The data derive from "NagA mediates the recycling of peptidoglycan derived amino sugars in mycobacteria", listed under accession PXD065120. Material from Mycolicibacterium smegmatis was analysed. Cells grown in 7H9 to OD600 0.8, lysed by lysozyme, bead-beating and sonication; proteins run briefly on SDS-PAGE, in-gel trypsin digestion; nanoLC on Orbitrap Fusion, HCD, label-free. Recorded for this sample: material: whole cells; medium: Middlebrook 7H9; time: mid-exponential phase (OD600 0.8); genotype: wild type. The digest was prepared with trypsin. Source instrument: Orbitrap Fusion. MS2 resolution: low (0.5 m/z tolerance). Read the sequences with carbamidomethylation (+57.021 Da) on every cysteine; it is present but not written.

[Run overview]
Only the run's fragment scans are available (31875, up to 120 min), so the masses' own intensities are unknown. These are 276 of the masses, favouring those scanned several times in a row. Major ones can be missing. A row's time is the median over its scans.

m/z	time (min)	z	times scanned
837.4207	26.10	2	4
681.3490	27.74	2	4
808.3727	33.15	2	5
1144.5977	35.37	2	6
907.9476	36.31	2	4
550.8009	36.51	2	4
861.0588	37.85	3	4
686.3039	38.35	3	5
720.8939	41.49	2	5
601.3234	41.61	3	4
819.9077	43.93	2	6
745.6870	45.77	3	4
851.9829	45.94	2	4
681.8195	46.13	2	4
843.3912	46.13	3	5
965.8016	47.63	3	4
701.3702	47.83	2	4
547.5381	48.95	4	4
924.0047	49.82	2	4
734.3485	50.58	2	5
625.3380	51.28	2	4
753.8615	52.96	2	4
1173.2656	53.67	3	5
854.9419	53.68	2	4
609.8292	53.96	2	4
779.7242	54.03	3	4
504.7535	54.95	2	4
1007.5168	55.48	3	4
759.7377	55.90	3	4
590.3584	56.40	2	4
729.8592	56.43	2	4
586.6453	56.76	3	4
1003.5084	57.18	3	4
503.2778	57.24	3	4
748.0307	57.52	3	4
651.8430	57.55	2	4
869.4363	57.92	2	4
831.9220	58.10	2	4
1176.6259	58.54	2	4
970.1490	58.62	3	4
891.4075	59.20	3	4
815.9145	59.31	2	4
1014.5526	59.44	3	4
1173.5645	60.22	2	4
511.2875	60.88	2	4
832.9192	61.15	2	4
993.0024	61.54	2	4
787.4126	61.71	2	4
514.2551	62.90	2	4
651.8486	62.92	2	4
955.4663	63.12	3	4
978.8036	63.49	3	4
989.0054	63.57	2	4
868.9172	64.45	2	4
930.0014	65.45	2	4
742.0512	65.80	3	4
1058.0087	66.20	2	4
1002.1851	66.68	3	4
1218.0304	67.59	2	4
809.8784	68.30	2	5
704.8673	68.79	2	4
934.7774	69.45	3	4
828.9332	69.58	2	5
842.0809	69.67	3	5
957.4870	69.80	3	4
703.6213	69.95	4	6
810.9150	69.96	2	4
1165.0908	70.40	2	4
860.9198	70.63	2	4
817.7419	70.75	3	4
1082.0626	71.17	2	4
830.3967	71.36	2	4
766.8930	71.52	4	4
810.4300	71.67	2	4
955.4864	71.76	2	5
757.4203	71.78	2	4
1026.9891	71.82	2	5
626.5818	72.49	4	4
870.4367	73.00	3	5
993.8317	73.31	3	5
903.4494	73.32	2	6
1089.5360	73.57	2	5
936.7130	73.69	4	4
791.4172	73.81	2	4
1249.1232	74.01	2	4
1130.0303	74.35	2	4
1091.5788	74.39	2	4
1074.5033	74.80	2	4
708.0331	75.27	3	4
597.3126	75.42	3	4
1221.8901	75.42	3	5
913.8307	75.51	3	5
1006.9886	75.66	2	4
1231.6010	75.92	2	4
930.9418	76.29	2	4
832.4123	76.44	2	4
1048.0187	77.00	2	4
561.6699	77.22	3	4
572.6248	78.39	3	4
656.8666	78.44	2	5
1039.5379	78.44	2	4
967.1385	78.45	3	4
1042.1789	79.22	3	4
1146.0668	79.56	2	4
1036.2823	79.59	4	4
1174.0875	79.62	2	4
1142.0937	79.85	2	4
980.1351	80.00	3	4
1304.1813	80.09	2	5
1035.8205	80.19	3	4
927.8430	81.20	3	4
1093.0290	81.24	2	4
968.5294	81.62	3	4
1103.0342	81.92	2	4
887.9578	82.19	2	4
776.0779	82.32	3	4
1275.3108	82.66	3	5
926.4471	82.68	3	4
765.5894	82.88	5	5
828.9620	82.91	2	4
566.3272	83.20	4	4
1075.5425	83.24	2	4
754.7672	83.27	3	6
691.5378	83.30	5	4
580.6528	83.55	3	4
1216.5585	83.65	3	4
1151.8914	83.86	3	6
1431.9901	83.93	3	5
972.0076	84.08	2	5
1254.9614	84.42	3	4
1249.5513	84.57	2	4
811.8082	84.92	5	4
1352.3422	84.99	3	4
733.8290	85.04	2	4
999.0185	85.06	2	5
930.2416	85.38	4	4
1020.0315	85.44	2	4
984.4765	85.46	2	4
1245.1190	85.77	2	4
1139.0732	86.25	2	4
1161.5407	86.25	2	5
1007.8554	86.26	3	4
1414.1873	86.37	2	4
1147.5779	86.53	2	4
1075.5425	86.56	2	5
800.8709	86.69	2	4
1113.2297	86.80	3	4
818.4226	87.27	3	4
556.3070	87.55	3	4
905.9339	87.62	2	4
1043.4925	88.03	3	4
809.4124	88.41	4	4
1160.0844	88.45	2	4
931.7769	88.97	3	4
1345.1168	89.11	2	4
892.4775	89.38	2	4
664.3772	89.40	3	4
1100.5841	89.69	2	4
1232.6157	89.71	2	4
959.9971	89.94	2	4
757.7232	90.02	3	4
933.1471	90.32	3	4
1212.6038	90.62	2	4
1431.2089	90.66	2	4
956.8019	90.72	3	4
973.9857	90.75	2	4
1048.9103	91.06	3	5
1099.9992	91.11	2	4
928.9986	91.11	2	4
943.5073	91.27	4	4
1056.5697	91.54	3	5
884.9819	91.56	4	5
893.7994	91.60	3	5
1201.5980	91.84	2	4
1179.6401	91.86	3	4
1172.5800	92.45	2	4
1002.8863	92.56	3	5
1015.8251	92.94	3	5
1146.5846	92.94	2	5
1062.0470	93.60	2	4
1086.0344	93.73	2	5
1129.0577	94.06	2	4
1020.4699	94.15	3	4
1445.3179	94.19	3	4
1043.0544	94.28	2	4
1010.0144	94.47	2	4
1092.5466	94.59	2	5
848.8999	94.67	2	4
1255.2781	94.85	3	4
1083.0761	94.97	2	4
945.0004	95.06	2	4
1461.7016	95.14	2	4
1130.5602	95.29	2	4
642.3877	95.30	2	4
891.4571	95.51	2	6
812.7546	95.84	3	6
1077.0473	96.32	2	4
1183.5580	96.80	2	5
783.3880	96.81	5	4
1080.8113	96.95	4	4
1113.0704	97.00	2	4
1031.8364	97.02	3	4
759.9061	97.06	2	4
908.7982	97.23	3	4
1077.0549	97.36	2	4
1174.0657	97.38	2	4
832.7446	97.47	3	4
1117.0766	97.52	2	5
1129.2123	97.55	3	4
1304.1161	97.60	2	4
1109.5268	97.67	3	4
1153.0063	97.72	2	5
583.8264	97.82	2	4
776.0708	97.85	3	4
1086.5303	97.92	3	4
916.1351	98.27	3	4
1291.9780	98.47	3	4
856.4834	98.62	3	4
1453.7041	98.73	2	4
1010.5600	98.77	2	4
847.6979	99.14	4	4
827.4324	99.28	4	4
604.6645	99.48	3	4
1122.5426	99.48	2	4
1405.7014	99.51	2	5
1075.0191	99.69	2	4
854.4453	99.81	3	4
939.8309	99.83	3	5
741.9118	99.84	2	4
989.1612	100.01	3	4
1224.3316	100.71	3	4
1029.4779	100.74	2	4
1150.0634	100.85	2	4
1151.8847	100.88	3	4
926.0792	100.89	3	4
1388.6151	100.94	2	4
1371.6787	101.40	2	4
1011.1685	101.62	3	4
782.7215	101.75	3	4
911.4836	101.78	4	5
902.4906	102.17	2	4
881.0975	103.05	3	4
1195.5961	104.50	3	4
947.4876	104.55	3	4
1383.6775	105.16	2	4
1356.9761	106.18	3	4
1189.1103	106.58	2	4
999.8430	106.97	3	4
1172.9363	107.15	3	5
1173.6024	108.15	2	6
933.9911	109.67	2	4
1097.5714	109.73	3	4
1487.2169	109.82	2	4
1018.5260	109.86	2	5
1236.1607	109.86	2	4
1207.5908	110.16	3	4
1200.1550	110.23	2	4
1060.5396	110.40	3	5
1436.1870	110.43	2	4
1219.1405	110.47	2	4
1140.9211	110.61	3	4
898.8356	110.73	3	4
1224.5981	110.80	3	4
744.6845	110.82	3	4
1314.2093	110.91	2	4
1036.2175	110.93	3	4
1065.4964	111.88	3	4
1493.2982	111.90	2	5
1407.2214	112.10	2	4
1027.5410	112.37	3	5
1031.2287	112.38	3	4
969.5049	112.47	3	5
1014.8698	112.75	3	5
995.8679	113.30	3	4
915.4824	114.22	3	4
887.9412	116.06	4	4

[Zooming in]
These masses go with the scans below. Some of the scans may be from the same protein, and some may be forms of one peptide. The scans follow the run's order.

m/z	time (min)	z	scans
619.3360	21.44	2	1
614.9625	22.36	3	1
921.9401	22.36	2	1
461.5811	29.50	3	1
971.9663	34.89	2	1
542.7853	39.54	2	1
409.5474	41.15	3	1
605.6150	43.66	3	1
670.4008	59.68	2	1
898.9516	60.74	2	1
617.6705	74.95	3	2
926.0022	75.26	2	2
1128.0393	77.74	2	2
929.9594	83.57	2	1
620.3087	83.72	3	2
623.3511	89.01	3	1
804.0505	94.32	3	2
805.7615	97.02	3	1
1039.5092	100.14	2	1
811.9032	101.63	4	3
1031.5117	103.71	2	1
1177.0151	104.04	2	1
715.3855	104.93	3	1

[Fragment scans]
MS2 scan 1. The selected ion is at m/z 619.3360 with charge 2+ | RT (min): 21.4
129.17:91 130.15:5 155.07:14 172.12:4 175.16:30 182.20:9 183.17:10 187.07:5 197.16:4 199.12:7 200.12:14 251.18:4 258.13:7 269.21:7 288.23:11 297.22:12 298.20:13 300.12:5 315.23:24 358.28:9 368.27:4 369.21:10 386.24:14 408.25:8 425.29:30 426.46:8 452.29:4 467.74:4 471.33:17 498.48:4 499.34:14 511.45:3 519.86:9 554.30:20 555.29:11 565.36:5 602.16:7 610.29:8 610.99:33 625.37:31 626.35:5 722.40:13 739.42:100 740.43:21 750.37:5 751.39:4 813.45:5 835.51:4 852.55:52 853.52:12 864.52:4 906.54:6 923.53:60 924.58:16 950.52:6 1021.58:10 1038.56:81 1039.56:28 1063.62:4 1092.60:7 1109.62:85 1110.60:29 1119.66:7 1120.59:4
Best match: KADAINAEHIR
Est. probability: 0.99
Next best: none in contention
Annotated peaks: 175.16 y1; 288.23 y2; 425.29 y3; 554.30 y4; 625.37 y5; 739.42 y6; 852.55 y7; 923.53 y8; 1038.56 y9; 519.86 y9 2+; 1109.62 y10; 200.12 b2; 315.23 b3; 386.24 b4; 499.34 b5; 813.45 b8; 950.52 b9; 1063.62 b10; 408.25 y3-NH3; 722.40 y6-NH3; 835.51 y7-NH3; 906.54 y8-NH3; 1021.58 y9-NH3; 1092.60 y10-NH3; 182.20 b2-H2O; 183.17 b2-NH3; 297.22 b3-H2O; 298.20 b3-NH3; 368.27 b4-H2O; 369.21 b4-NH3; 172.12 a2; 358.28 a4; 471.33 a5; 610.29 precursor-H2O 2+; 426.46 y3 13C; 626.35 y5 13C; 740.43 y6 13C; 853.52 y7 13C; 924.58 y8 13C; 1039.56 y9 13C; 1110.60 y10 13C

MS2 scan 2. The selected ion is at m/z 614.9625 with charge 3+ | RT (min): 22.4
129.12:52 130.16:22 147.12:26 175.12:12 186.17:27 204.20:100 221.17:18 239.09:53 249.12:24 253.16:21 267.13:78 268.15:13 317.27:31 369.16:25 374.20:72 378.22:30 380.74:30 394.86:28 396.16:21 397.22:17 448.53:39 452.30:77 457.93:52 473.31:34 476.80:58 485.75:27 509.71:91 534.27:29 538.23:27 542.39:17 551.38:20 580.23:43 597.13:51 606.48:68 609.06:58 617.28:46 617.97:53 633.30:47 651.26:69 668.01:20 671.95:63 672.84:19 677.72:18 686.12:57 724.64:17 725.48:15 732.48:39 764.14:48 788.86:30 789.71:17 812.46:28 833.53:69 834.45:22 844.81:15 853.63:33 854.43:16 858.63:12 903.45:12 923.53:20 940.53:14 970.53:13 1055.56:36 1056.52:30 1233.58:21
Best match: HEELAAHDQSDHVGLGK
Est. probability: 0.99
Next best: none in contention
Annotated peaks: 147.12 y1; 204.20 y2; 317.27 y3; 374.20 y4; 473.31 y5; 812.46 y8; 940.53 y9; 1055.56 y10; 597.13 y11 2+; 668.01 y13 2+; 724.64 y14 2+; 788.86 y15 2+; 853.63 y16 2+; 267.13 b2; 396.16 b3; 580.23 b5; 651.26 b6; 394.86 b7 2+; 903.45 b8; 452.30 b8 2+; 1233.58 b11; 617.28 b11 2+; 686.12 b12 2+; 457.93 b12 3+; 764.14 b14 2+; 509.71 b14 3+; 129.12 y1-H2O; 186.17 y2-H2O; 249.12 b2-H2O; 633.30 b6-H2O; 239.09 a2; 609.06 precursor-H2O 3+; 1056.52 y10 13C

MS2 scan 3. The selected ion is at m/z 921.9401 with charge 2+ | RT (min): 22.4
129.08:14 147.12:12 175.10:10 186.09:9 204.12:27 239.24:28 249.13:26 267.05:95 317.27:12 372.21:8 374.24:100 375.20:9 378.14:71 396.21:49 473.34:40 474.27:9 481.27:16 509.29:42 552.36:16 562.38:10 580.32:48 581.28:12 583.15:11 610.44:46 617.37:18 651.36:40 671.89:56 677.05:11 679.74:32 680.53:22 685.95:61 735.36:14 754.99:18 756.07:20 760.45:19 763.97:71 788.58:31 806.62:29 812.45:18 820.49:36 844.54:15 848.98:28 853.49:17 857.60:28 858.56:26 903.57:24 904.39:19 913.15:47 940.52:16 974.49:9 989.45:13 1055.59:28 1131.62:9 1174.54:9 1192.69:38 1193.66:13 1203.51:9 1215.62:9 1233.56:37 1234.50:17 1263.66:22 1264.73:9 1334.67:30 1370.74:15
The same neutral mass as scan 2, at another charge and at about the same time. Recurring here: scan 2's y2, y3, y4, y5, y8, y9, y10 and y16 2+.
Best match: HEELAAHDQSDHVGLGK
Est. probability: 0.99
Next best: none in contention
Annotated peaks: 147.12 y1; 204.12 y2; 317.27 y3; 374.24 y4; 473.34 y5; 610.44 y6; 812.45 y8; 940.52 y9; 1055.59 y10; 1192.69 y11; 1263.66 y12; 1334.67 y13; 853.49 y16 2+; 267.05 b2; 396.21 b3; 509.29 b4; 580.32 b5; 651.36 b6; 903.57 b8; 1233.56 b11; 617.37 b11 2+; 1370.74 b12; 685.95 b12 2+; 735.36 b13 2+; 763.97 b14 2+; 820.49 b15 2+; 848.98 b16 2+; 129.08 y1-H2O; 186.09 y2-H2O; 249.13 b2-H2O; 378.14 b3-H2O; 562.38 b5-H2O; 1215.62 b11-H2O; 239.24 a2; 481.27 a4; 552.36 a5; 760.45 a7; 913.15 precursor-H2O 2+; 375.20 y4 13C; 474.27 y5 13C; 581.28 b5 13C; 1193.66 y11 13C; 1234.50 b11 13C; 1264.73 y12 13C

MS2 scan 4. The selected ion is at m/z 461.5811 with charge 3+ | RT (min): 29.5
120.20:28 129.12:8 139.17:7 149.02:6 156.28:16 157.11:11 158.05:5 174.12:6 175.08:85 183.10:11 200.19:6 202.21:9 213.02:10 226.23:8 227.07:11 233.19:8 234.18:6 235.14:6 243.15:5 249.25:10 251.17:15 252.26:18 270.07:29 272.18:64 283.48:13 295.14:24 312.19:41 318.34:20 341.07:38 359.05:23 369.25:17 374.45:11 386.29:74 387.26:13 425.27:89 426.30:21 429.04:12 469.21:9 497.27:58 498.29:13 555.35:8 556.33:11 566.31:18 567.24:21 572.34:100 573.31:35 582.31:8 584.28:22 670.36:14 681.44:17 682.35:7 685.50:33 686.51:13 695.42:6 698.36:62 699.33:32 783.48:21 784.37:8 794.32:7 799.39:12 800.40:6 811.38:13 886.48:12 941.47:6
Best match: RDPQSNLFLHR
Est. probability: 0.99
Next best: none in contention
Annotated peaks: 175.08 y1; 312.19 y2; 425.27 y3; 572.34 y4; 685.50 y5; 799.39 y6; 886.48 y7; 556.33 y9 2+; 272.18 b2; 369.25 b3; 497.27 b4; 249.25 b4 2+; 584.28 b5; 698.36 b6; 811.38 b7; 295.14 y2-NH3; 555.35 y4-NH3; 566.31 b5-H2O; 794.32 b7-NH3; 941.47 b8-NH3; 129.12 a1; 120.20 immonium F; 426.30 y3 13C; 498.29 b4 13C; 573.31 y4 13C; 686.51 y5 13C; 699.33 b6 13C; 800.40 y6 13C

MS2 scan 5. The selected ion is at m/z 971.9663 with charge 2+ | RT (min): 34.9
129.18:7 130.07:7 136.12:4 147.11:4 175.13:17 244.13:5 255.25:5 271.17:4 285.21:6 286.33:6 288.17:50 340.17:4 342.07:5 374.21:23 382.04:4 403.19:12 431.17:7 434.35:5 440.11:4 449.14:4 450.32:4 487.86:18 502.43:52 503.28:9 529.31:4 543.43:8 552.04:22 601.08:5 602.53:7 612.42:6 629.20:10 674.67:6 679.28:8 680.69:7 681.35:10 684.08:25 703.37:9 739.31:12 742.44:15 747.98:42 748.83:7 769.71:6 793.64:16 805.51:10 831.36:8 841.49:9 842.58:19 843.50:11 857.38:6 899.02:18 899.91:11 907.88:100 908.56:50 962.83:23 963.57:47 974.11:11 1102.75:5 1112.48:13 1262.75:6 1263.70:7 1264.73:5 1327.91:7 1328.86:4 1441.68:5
Best match: LGYDNYDRDLTDAQRK
Est. probability: 0.90
Next best: none in contention
Annotated peaks: 147.11 y1; 502.43 y4; 831.36 y7; 1102.75 y9; 552.04 y9 2+; 747.98 y12 2+; 805.51 y13 2+; 449.14 b4; 841.49 b7; 1112.48 b9; 1441.68 b12; 899.02 b15 2+; 129.18 y1-H2O; 285.21 y2-H2O; 286.33 y2-NH3; 962.83 precursor-H2O 2+; 136.12 immonium Y; 503.28 y4 13C

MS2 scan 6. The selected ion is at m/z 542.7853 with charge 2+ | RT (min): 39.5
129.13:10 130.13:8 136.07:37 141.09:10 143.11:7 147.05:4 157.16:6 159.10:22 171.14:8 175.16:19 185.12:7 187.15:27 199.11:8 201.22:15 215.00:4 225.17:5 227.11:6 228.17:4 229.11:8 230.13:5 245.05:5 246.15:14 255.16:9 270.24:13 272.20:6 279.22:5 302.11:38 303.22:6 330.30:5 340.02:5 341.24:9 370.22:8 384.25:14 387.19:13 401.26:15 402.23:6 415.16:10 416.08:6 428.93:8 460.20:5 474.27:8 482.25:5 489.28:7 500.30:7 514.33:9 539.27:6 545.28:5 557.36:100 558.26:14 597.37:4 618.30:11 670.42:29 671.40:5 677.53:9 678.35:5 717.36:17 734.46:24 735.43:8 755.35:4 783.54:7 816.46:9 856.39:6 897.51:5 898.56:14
Best match: GEDILPSTPR
Est. probability: 0.99
Next best: none in contention
Annotated peaks: 175.16 y1; 272.20 y2; 460.20 y4; 557.36 y5; 279.22 y5 2+; 670.42 y6; 783.54 y7; 898.56 y8; 514.33 y9 2+; 187.15 b2; 302.11 b3; 415.16 b4; 157.16 y1-H2O; 255.16 y2-NH3; 539.27 y5-H2O; 159.10 a2; 387.19 a4; 500.30 a5; 597.37 a6; 558.26 y5 13C; 671.40 y6 13C

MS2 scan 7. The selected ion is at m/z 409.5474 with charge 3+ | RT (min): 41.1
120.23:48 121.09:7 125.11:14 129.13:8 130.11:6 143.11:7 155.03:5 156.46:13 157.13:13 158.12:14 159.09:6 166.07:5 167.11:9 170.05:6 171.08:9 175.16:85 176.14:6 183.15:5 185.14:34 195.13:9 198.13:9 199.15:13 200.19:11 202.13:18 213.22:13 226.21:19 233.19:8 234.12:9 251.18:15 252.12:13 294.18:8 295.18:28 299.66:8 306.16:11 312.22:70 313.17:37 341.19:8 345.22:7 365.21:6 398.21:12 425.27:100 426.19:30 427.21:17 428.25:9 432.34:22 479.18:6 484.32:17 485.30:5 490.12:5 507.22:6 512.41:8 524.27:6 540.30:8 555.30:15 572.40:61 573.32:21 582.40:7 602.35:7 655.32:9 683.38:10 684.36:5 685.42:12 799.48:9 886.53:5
Relative to scan 4, this peptide measures about 156.10 Da lighter. Shared peaks include scan 4's y1, y2, y3, y4, y5, y6 and y7. Moved by the same mass: that scan's b4 to 341.19 (b3 here), b7 to 655.32 (b6 here).
Best match: DPQSNLFLHR
Est. probability: 0.99
Next best: none in contention
Annotated peaks: 175.16 y1; 312.22 y2; 425.27 y3; 572.40 y4; 685.42 y5; 799.48 y6; 886.53 y7; 341.19 b3; 655.32 b6; 158.12 y1-NH3; 294.18 y2-H2O; 295.18 y2-NH3; 555.30 y4-NH3; 195.13 b2-H2O; 524.27 b5-H2O; 185.14 a2; 213.22 b2 or y3 2+; 120.23 immonium F; 426.19 y3 13C; 573.32 y4 13C

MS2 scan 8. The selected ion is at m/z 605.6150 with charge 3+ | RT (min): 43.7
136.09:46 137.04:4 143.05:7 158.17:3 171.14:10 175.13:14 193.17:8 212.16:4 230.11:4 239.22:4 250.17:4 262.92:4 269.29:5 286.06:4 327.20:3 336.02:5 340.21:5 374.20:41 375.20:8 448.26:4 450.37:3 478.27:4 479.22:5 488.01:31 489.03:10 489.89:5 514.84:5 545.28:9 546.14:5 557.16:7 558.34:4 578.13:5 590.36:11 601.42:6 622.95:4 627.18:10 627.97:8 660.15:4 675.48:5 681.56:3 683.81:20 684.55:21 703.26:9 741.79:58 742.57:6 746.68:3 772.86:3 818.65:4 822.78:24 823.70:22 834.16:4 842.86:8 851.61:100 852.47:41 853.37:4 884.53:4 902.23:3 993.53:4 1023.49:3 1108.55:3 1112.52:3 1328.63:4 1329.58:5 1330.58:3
Compared with scan 5, this peptide measures about 128.09 Da lighter. Recurring here: scan 5's b9. Shifted by that mass, divided by the ion's charge: scan 5's y4 to 374.20 (y3 here), y7 to 703.26 (y6 here), y9 2+ to 488.01 (y8 2+ here), y12 2+ to 683.81 (y11 2+ here), y13 2+ to 741.79 (y12 2+ here).
Best match: LGYDNYDRDLTDAQR
Est. probability: 0.99
Next best: none in contention
Annotated peaks: 175.13 y1; 374.20 y3; 590.36 y5; 703.26 y6; 488.01 y8 2+; 627.18 y10 2+; 683.81 y11 2+; 741.79 y12 2+; 822.78 y13 2+; 851.61 y14 2+; 171.14 b2; 1112.52 b9; 158.17 y1-NH3; 286.06 y2-NH3; 143.05 a2; 545.28 y9 2+ or b5-H2O; 842.86 y14-NH3 2+ or y14-H2O 2+; 136.09 immonium Y; 375.20 y3 13C

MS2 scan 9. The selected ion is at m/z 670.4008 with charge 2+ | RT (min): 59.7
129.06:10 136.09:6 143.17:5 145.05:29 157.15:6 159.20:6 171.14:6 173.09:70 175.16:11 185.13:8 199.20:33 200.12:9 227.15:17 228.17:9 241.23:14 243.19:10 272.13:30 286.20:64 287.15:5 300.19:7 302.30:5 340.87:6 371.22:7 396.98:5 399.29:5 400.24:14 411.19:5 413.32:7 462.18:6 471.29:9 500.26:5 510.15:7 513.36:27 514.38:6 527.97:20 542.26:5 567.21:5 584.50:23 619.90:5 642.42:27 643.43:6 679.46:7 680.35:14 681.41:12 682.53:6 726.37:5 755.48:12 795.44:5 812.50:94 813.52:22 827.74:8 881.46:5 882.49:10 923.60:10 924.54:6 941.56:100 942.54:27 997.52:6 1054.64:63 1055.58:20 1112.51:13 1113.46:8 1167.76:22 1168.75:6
Best match: TALLEGLELKPR
Est. probability: 0.99
Next best: none in contention
Annotated peaks: 175.16 y1; 272.13 y2; 400.24 y3; 513.36 y4; 642.42 y5; 755.48 y6; 812.50 y7; 941.56 y8; 471.29 y8 2+; 1054.64 y9; 527.97 y9 2+; 1167.76 y10; 584.50 y10 2+; 619.90 y11 2+; 173.09 b2; 286.20 b3; 399.29 b4; 157.15 y1-H2O; 795.44 y7-NH3; 510.15 b5-H2O; 680.35 b7-H2O; 145.05 a2; 371.22 a4; 500.26 a5; 514.38 y4 13C; 643.43 y5 13C; 813.52 y7 13C; 942.54 y8 13C; 1055.58 y9 13C; 1168.75 y10 13C

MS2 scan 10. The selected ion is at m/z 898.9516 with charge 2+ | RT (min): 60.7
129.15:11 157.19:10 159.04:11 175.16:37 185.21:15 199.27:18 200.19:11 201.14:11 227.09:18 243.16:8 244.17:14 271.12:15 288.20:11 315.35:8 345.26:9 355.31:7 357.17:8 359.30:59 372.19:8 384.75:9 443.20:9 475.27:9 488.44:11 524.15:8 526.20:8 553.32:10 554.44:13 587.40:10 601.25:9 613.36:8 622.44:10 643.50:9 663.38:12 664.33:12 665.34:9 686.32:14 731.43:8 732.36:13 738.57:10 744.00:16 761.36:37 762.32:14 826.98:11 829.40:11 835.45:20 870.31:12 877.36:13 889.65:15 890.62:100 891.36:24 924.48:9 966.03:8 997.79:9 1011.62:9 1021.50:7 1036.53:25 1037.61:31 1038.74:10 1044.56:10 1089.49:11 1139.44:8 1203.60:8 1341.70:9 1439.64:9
Best match: RMSLTGDYLSAQDALR
Est. probability: 0.90
Next best: none in contention
Annotated peaks: 175.16 y1; 359.30 y3; 1036.53 y9; 488.44 b4; 761.36 b7; 924.48 b8; 1037.61 b9; 157.19 y1-H2O; 271.12 b2-NH3; 357.17 b3-H2O; 129.15 a1; 288.20 b2 or y2; 762.32 b7 13C; 1038.74 b9 13C

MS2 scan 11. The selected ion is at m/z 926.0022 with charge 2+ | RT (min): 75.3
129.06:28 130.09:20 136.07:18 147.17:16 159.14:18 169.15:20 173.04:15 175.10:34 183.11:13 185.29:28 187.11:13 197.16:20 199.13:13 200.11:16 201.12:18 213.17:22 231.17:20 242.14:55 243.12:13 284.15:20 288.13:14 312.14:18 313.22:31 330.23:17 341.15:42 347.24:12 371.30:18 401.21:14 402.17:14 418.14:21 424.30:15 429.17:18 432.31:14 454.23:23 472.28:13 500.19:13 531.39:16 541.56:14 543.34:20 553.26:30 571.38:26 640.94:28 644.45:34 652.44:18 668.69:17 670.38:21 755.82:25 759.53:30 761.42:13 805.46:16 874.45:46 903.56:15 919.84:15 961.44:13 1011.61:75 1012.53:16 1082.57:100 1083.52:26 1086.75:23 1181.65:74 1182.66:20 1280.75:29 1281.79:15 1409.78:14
Best match: AGLVTEVVAHDDLLTAAR
Est. probability: 0.99
Next best: none in contention
Annotated peaks: 175.10 y1; 418.14 y4; 531.39 y5; 644.45 y6; 759.53 y7; 874.45 y8; 1011.61 y9; 1082.57 y10; 1181.65 y11; 1280.75 y12; 640.94 y12 2+; 1409.78 y13; 755.82 y14 2+; 805.46 y15 2+; 129.06 b2; 242.14 b3; 341.15 b4; 571.38 b6; 670.38 b7; 401.21 y4-NH3; 424.30 b5-H2O; 553.26 b6-H2O; 652.44 b7-H2O; 313.22 a4; 543.34 a6; 1012.53 y9 13C; 1083.52 y10 13C; 1182.66 y11 13C; 1281.79 y12 13C

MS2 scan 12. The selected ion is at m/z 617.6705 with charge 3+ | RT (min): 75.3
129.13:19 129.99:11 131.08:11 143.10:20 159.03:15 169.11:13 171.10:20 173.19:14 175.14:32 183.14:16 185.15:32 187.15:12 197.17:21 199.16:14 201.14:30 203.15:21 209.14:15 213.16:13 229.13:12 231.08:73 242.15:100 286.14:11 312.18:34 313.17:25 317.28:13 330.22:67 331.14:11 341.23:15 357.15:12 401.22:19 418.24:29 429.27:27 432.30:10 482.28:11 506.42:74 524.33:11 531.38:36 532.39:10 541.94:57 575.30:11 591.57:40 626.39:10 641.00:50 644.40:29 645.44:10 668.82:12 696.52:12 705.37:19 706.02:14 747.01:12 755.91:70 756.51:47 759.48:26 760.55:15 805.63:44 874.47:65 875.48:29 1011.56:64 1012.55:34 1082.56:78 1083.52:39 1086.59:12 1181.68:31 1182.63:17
The same neutral mass as scan 11, in a different charge state and at about the same time. Recurring here: that scan's y7, y8, y9, y10, y11, y12 2+, y14 2+ and y15 2+.
Best match: AGLVTEVVAHDDLLTAAR
Est. probability: 0.99
Next best: none in contention
Annotated peaks: 175.14 y1; 317.28 y3; 418.24 y4; 531.38 y5; 644.40 y6; 759.48 y7; 874.47 y8; 1011.56 y9; 506.42 y9 2+; 1082.56 y10; 541.94 y10 2+; 1181.68 y11; 591.57 y11 2+; 641.00 y12 2+; 705.37 y13 2+; 755.91 y14 2+; 805.63 y15 2+; 575.30 y16 3+; 129.13 b2; 242.15 b3; 341.23 b4; 229.13 y2-NH3; 401.22 y4-NH3; 626.39 y6-H2O; 696.52 y13-H2O 2+; 747.01 y14-H2O 2+; 532.39 y5 13C; 645.44 y6 13C; 760.55 y7 13C; 875.48 y8 13C; 1012.55 y9 13C; 1083.52 y10 13C; 1182.63 y11 13C

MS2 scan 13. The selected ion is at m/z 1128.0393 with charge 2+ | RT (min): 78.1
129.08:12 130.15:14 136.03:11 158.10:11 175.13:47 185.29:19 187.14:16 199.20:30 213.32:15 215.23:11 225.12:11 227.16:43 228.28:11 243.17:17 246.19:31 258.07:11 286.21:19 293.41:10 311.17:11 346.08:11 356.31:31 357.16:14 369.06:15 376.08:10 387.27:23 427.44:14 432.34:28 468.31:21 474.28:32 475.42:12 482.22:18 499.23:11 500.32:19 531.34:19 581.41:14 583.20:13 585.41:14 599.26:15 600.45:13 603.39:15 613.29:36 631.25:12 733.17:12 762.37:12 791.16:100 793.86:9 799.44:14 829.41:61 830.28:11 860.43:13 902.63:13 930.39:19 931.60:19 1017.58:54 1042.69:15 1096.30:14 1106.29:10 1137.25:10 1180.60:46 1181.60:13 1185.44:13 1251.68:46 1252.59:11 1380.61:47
Best match: LLEAGEVYEAYSTPEEVEAR
Est. probability: 0.99
Next best: none in contention
Annotated peaks: 175.13 y1; 246.19 y2; 474.28 y4; 603.39 y5; 829.41 y7; 930.39 y8; 1017.58 y9; 1180.60 y10; 1251.68 y11; 1380.61 y12; 227.16 b2; 356.31 b3; 613.29 b6; 158.10 y1-NH3; 199.20 a2; 136.03 immonium Y; 475.42 y4 13C; 830.28 y7 13C; 1181.60 y10 13C; 1252.59 y11 13C

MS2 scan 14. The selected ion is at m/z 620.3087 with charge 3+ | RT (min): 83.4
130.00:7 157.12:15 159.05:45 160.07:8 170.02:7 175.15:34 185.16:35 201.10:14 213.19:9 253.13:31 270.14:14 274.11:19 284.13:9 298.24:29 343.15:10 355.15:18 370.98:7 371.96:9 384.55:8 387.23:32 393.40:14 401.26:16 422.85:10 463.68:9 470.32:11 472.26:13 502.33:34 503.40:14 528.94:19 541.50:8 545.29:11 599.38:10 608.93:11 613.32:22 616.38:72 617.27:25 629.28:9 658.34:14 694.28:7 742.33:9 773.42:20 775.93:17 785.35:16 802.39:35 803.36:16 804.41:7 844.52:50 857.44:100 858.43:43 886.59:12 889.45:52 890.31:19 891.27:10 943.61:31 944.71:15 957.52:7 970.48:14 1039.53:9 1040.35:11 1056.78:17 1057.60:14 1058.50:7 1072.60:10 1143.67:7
Best match: LRMPDEDLSWNDLVR
Est. probability: 0.99
Next best: none in contention
Annotated peaks: 175.15 y1; 274.11 y2; 387.23 y3; 502.33 y4; 616.38 y5; 802.39 y6; 889.45 y7; 270.14 b2; 401.26 b3; 201.10 b3 2+; 613.32 b5; 742.33 b6; 371.96 b6 2+; 857.44 b7; 970.48 b8; 157.12 y1-H2O; 599.38 y5-NH3; 253.13 b2-NH3; 1039.53 b9-H2O; 470.32 a4; 159.05 immonium W; 503.40 y4 13C; 617.27 y5 13C; 803.36 y6 13C; 858.43 b7 13C; 890.31 y7 13C

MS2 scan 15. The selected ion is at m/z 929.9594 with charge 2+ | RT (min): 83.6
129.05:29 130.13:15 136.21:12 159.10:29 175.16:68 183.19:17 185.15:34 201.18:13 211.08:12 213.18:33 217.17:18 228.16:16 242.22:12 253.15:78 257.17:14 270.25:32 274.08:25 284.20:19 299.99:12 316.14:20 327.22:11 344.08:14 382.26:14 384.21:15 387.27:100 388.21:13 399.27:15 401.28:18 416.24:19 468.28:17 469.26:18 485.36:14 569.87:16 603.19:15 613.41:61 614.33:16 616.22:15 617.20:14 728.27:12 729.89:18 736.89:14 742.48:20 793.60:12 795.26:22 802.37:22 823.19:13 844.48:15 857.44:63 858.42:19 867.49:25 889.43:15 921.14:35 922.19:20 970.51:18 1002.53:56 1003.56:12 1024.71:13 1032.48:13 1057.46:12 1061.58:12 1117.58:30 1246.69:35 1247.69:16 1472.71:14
Same neutral mass as scan 14, in a different charge state and at about the same time. Recurring here: that scan's b6, b7, b8, y1, y2, y3, y6 and y7.
Best match: LRMPDEDLSWNDLVR
Est. probability: 0.99
Next best: none in contention
Annotated peaks: 175.16 y1; 274.08 y2; 387.27 y3; 802.37 y6; 889.43 y7; 1002.53 y8; 1117.58 y9; 1246.69 y10; 729.89 y12 2+; 270.25 b2; 401.28 b3; 613.41 b5; 742.48 b6; 857.44 b7; 970.51 b8; 1057.46 b9; 1472.71 b12; 736.89 b12 2+; 793.60 b13 2+; 257.17 y2-NH3; 485.36 y4-NH3; 253.15 b2-NH3; 384.21 b3-NH3; 242.22 a2; 921.14 precursor-H2O 2+; 159.10 immonium W; 388.21 y3 13C; 614.33 b5 13C; 858.42 b7 13C; 1003.56 y8 13C; 1247.69 y10 13C

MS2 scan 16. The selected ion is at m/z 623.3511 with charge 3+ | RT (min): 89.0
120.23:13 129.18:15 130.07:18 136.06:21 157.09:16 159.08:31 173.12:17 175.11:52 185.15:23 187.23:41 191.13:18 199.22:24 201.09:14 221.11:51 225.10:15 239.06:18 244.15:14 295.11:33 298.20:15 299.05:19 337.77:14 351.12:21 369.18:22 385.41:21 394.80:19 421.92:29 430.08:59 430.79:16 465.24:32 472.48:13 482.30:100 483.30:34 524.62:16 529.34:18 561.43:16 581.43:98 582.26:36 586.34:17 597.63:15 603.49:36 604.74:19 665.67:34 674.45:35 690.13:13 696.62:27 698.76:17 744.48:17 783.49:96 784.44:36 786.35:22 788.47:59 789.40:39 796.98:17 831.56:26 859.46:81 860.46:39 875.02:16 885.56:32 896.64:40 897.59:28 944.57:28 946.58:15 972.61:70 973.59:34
Best match: FRIDAANALISDVPPLR
Est. probability: 0.99
Next best: none in contention
Annotated peaks: 175.11 y1; 385.41 y3; 482.30 y4; 581.43 y5; 783.49 y7; 896.64 y8; 603.49 b5; 674.45 b6; 337.77 b6 2+; 788.47 b7; 394.80 b7 2+; 859.46 b8; 430.08 b8 2+; 972.61 b9; 586.34 b5-NH3; 120.23 immonium F; 483.30 y4 13C; 582.26 y5 13C; 784.44 y7 13C; 789.40 b7 13C; 860.46 b8 13C; 897.59 y8 13C; 973.59 b9 13C

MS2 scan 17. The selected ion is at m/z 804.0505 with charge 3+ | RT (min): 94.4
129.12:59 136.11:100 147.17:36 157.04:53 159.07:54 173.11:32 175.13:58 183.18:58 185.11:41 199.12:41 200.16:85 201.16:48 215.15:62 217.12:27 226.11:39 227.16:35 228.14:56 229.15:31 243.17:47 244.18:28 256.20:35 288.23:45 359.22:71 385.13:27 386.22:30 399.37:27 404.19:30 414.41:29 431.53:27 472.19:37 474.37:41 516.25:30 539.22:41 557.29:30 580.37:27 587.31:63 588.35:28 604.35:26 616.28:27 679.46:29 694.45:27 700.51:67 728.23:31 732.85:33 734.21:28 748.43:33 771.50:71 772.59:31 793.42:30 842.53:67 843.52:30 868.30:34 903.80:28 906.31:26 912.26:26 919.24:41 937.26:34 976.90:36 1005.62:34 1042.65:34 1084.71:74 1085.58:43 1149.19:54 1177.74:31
Best match: IEDTDAARDSDESYAAILDALR
Est. probability: 0.99
Next best: none in contention
Annotated peaks: 175.13 y1; 288.23 y2; 359.22 y3; 474.37 y4; 587.31 y5; 700.51 y6; 771.50 y7; 386.22 y7 2+; 842.53 y8; 1005.62 y9; 919.24 y17 2+; 976.90 y18 2+; 1084.71 y20 2+; 1149.19 y21 2+; 243.17 b2; 912.26 b17 2+; 694.45 b13-H2O 2+; 215.15 a2; 136.11 immonium Y; 588.35 y5 13C; 772.59 y7 13C; 843.52 y8 13C

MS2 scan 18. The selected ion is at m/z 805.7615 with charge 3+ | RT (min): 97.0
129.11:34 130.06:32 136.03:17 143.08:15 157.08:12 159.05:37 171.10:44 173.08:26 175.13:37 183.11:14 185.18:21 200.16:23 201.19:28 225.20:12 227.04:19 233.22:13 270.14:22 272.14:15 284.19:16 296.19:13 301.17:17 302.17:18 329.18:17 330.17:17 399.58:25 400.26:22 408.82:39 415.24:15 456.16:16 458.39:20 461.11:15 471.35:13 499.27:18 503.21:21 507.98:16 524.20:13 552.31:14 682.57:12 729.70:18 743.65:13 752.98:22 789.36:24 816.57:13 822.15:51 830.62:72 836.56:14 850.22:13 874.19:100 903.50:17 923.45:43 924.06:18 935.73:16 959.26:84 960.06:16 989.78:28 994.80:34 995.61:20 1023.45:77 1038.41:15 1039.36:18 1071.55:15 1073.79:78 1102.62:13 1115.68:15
Best match: VAVTGAAVSPPLFESMELLGRDR
Est. probability: 0.99
Next best: none in contention
Annotated peaks: 175.13 y1; 503.21 y4; 830.62 y14 2+; 874.19 y15 2+; 923.45 y16 2+; 959.26 y17 2+; 994.80 y18 2+; 1023.45 y19 2+; 1073.79 y20 2+; 171.10 b2; 270.14 b3; 499.27 b6; 157.08 y1-H2O; 272.14 y2-H2O; 552.31 b7-H2O; 143.08 a2; 400.26 a5

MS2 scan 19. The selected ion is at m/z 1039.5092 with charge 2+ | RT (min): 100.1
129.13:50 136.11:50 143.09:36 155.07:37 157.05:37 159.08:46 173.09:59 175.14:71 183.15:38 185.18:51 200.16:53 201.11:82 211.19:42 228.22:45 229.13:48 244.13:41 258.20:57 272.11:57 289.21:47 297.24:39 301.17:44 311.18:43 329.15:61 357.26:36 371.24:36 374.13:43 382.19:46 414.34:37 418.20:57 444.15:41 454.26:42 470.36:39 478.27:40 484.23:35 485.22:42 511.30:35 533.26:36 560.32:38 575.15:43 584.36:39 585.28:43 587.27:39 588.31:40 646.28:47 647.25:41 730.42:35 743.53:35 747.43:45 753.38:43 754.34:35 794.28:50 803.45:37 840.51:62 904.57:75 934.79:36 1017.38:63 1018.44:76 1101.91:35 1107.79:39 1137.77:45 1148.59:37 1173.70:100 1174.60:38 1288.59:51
Best match: SNGDPLYTLVNPVDDALM[Oxidation]K
Est. probability: 0.90
Next best: none in contention
Annotated peaks: 478.27 y4; 904.57 y8; 1018.44 y9; 374.13 b4; 584.36 b6; 747.43 b7; 129.13 y1-H2O; 136.11 immonium Y

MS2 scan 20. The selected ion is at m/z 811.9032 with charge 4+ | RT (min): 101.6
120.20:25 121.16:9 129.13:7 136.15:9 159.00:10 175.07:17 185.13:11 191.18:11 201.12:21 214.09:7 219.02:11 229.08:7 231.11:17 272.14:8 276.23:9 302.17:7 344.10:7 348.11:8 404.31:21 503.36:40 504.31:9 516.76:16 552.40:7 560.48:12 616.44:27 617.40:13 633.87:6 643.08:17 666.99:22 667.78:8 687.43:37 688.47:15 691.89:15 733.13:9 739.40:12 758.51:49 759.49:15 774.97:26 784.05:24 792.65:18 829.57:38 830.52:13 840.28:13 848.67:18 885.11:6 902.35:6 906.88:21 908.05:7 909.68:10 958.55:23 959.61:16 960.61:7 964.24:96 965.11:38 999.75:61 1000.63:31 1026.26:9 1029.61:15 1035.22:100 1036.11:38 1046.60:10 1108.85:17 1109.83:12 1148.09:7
Best match: LREYFVTHGYDTTLDDAAFAEAAALVQTR
Est. probability: 0.99
Next best: none in contention
Annotated peaks: 175.07 y1; 276.23 y2; 404.31 y3; 503.36 y4; 616.44 y5; 687.43 y6; 758.51 y7; 829.57 y8; 958.55 y9; 1029.61 y10; 774.97 y15 2+; 909.68 b7; 1046.60 b8; 552.40 b9 2+; 633.87 b10 2+; 792.65 b13 2+; 906.88 b15 2+; 964.24 b16 2+; 643.08 b16 3+; 999.75 b17 2+; 666.99 b17 3+; 1035.22 b18 2+; 1108.85 b19 2+; 1026.26 b18-H2O 2+; 120.20 immonium F; 136.15 immonium Y; 504.31 y4 13C; 617.40 y5 13C; 688.47 y6 13C; 759.49 y7 13C; 830.52 y8 13C; 959.61 y9 13C

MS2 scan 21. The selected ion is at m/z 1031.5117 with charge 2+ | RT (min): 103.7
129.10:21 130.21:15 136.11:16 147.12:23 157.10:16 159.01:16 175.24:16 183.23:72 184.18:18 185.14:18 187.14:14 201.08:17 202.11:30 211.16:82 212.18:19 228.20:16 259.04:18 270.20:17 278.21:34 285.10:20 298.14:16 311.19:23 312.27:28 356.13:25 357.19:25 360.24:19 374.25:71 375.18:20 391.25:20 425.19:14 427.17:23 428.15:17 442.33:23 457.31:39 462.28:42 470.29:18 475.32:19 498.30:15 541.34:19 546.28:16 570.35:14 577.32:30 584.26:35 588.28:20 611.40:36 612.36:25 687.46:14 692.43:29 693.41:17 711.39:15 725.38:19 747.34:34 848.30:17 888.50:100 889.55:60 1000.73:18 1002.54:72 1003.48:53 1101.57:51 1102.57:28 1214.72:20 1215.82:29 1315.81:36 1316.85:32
Against scan 19, the neutral mass is about 15.99 Da lighter. Recurring here: that scan's b4, b6 and b7. Shifted by that mass: scan 19's y4 to 462.28, y8 to 888.50, y9 to 1002.54.
Best match: SNGDPLYTLVNPVDDALMK
Est. probability: 0.99
Next best: none in contention
Annotated peaks: 147.12 y1; 278.21 y2; 391.25 y3; 462.28 y4; 577.32 y5; 692.43 y6; 888.50 y8; 1002.54 y9; 1101.57 y10; 1214.72 y11; 1315.81 y12; 202.11 b2; 259.04 b3; 374.25 b4; 584.26 b6; 747.34 b7; 848.30 b8; 129.10 y1-H2O; 185.14 b2-NH3; 356.13 b4-H2O; 357.19 b4-NH3; 136.11 immonium Y; 375.18 b4 13C; 693.41 y6 13C; 889.55 y8 13C; 1003.48 y9 13C; 1102.57 y10 13C; 1316.85 y12 13C

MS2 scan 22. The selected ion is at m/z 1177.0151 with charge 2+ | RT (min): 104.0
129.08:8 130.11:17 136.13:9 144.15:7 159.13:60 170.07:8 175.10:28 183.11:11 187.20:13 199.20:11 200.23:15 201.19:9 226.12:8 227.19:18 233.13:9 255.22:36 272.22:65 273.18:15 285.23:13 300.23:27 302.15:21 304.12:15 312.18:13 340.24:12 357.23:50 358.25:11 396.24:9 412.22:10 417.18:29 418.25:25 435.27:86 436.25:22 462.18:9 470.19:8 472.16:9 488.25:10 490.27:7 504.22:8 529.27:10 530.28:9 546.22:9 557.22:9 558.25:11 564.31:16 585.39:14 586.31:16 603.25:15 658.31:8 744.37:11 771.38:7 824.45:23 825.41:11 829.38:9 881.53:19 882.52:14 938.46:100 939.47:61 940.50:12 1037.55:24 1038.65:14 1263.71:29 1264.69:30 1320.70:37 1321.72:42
Best match: WLGMDWDEGPEVGGPYEPYR
Est. probability: 0.98
Next best: none in contention
Annotated peaks: 175.10 y1; 435.27 y3; 564.31 y4; 824.45 y6; 881.53 y7; 938.46 y8; 1037.55 y9; 1263.71 y11; 1320.70 y12; 300.23 b2; 357.23 b3; 488.25 b4; 603.25 b5; 417.18 y3-H2O; 470.19 b4-H2O; 585.39 b5-H2O; 771.38 b6-H2O; 272.22 a2; 136.13 immonium Y; 358.25 b3 13C; 436.25 y3 13C; 825.41 y6 13C; 882.52 y7 13C; 939.47 y8 13C; 1038.65 y9 13C

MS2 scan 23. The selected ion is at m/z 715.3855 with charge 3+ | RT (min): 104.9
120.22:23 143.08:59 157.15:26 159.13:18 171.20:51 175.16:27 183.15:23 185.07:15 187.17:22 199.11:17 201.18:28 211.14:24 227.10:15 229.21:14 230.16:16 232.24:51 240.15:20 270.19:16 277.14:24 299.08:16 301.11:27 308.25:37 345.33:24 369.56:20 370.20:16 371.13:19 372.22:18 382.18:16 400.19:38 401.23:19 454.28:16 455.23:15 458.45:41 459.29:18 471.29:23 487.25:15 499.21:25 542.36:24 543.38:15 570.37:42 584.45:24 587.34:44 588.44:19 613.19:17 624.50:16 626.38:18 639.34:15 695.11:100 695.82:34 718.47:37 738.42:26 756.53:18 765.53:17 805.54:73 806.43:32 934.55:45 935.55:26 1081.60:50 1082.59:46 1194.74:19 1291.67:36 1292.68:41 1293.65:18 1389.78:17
Compared with scan 18, the neutral mass is about 271.13 Da lighter. Shared peaks include that scan's b2, b3, b6 and y1. Shifted by that mass, divided by the ion's charge: scan 18's y4 to 232.24 (y2 here), y14 2+ to 695.11 (y12 2+ here).
Best match: VAVTGAAVSPPLFESMELLGR
Est. probability: 0.99
Next best: none in contention
Annotated peaks: 175.16 y1; 232.24 y2; 345.33 y3; 458.45 y4; 587.34 y5; 718.47 y6; 805.54 y7; 934.55 y8; 1081.60 y9; 1194.74 y10; 1291.67 y11; 695.11 y12 2+; 171.20 b2; 270.19 b3; 499.21 b6; 570.37 b7; 756.53 b9; 157.15 y1-H2O; 143.08 a2; 542.36 a7; 738.42 y13 2+ or b9-H2O; 120.22 immonium F; 588.44 y5 13C; 806.43 y7 13C; 935.55 y8 13C

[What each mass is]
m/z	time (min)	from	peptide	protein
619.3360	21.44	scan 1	KADAINAEHIR	gltX
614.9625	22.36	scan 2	HEELAAHDQSDHVGLGK	Macrolide-transport ATP-binding protein abc transporter (A0QYS4)
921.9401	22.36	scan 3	HEELAAHDQSDHVGLGK	Macrolide-transport ATP-binding protein abc transporter (A0QYS4)
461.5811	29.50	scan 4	RDPQSNLFLHR	gltX
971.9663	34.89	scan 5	LGYDNYDRDLTDAQRK	gltX
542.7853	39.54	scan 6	GEDILPSTPR	gltX
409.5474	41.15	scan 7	DPQSNLFLHR	gltX
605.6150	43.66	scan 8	LGYDNYDRDLTDAQR	gltX
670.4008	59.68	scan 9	TALLEGLELKPR	gltX
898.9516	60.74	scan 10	RMSLTGDYLSAQDALR	echA16
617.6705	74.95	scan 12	AGLVTEVVAHDDLLTAAR	echA16
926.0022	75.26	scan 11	AGLVTEVVAHDDLLTAAR	echA16
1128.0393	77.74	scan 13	LLEAGEVYEAYSTPEEVEAR	gltX
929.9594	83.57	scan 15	LRMPDEDLSWNDLVR	gltX
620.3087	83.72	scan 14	LRMPDEDLSWNDLVR	gltX
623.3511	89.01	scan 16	FRIDAANALISDVPPLR	Macrolide-transport ATP-binding protein abc transporter (A0QYS4)
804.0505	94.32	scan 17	IEDTDAARDSDESYAAILDALR	gltX
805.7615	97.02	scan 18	VAVTGAAVSPPLFESMELLGRDR	gltX
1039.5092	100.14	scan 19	SNGDPLYTLVNPVDDALM[Oxidation]K	gltX
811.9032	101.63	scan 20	LREYFVTHGYDTTLDDAAFAEAAALVQTR	gltX
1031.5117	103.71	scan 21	SNGDPLYTLVNPVDDALMK	gltX
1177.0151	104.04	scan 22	WLGMDWDEGPEVGGPYEPYR	gltX
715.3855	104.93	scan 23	VAVTGAAVSPPLFESMELLGR	gltX

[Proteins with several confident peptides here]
- Scans 1, 4, 5, 6, 7, 8, 9, 13, 14, 15, 17, 18, 19, 20, 21, 22 and 23: 15 peptides of Glutamate--tRNA ligase (gltX, A0QUY7). These scans cover residues 44-85, 100-119, 129-144, 157-171, 189-207, 214-223, 260-270, 322-332, 343-371, 433-444 and 452-474 of its 486 residues.
- Scans 2, 3 and 16: 2 peptides of Macrolide-transport ATP-binding protein abc transporter (MSMEG_3768, A0QYS4). These scans cover residues 253-269 and 547-563 of its 590 residues.
- Scans 10, 11 and 12: 2 peptides of Enoyl-CoA hydratase, EchA16_2 (echA16, I7G714). These scans cover residues 154-187 of its 255 residues.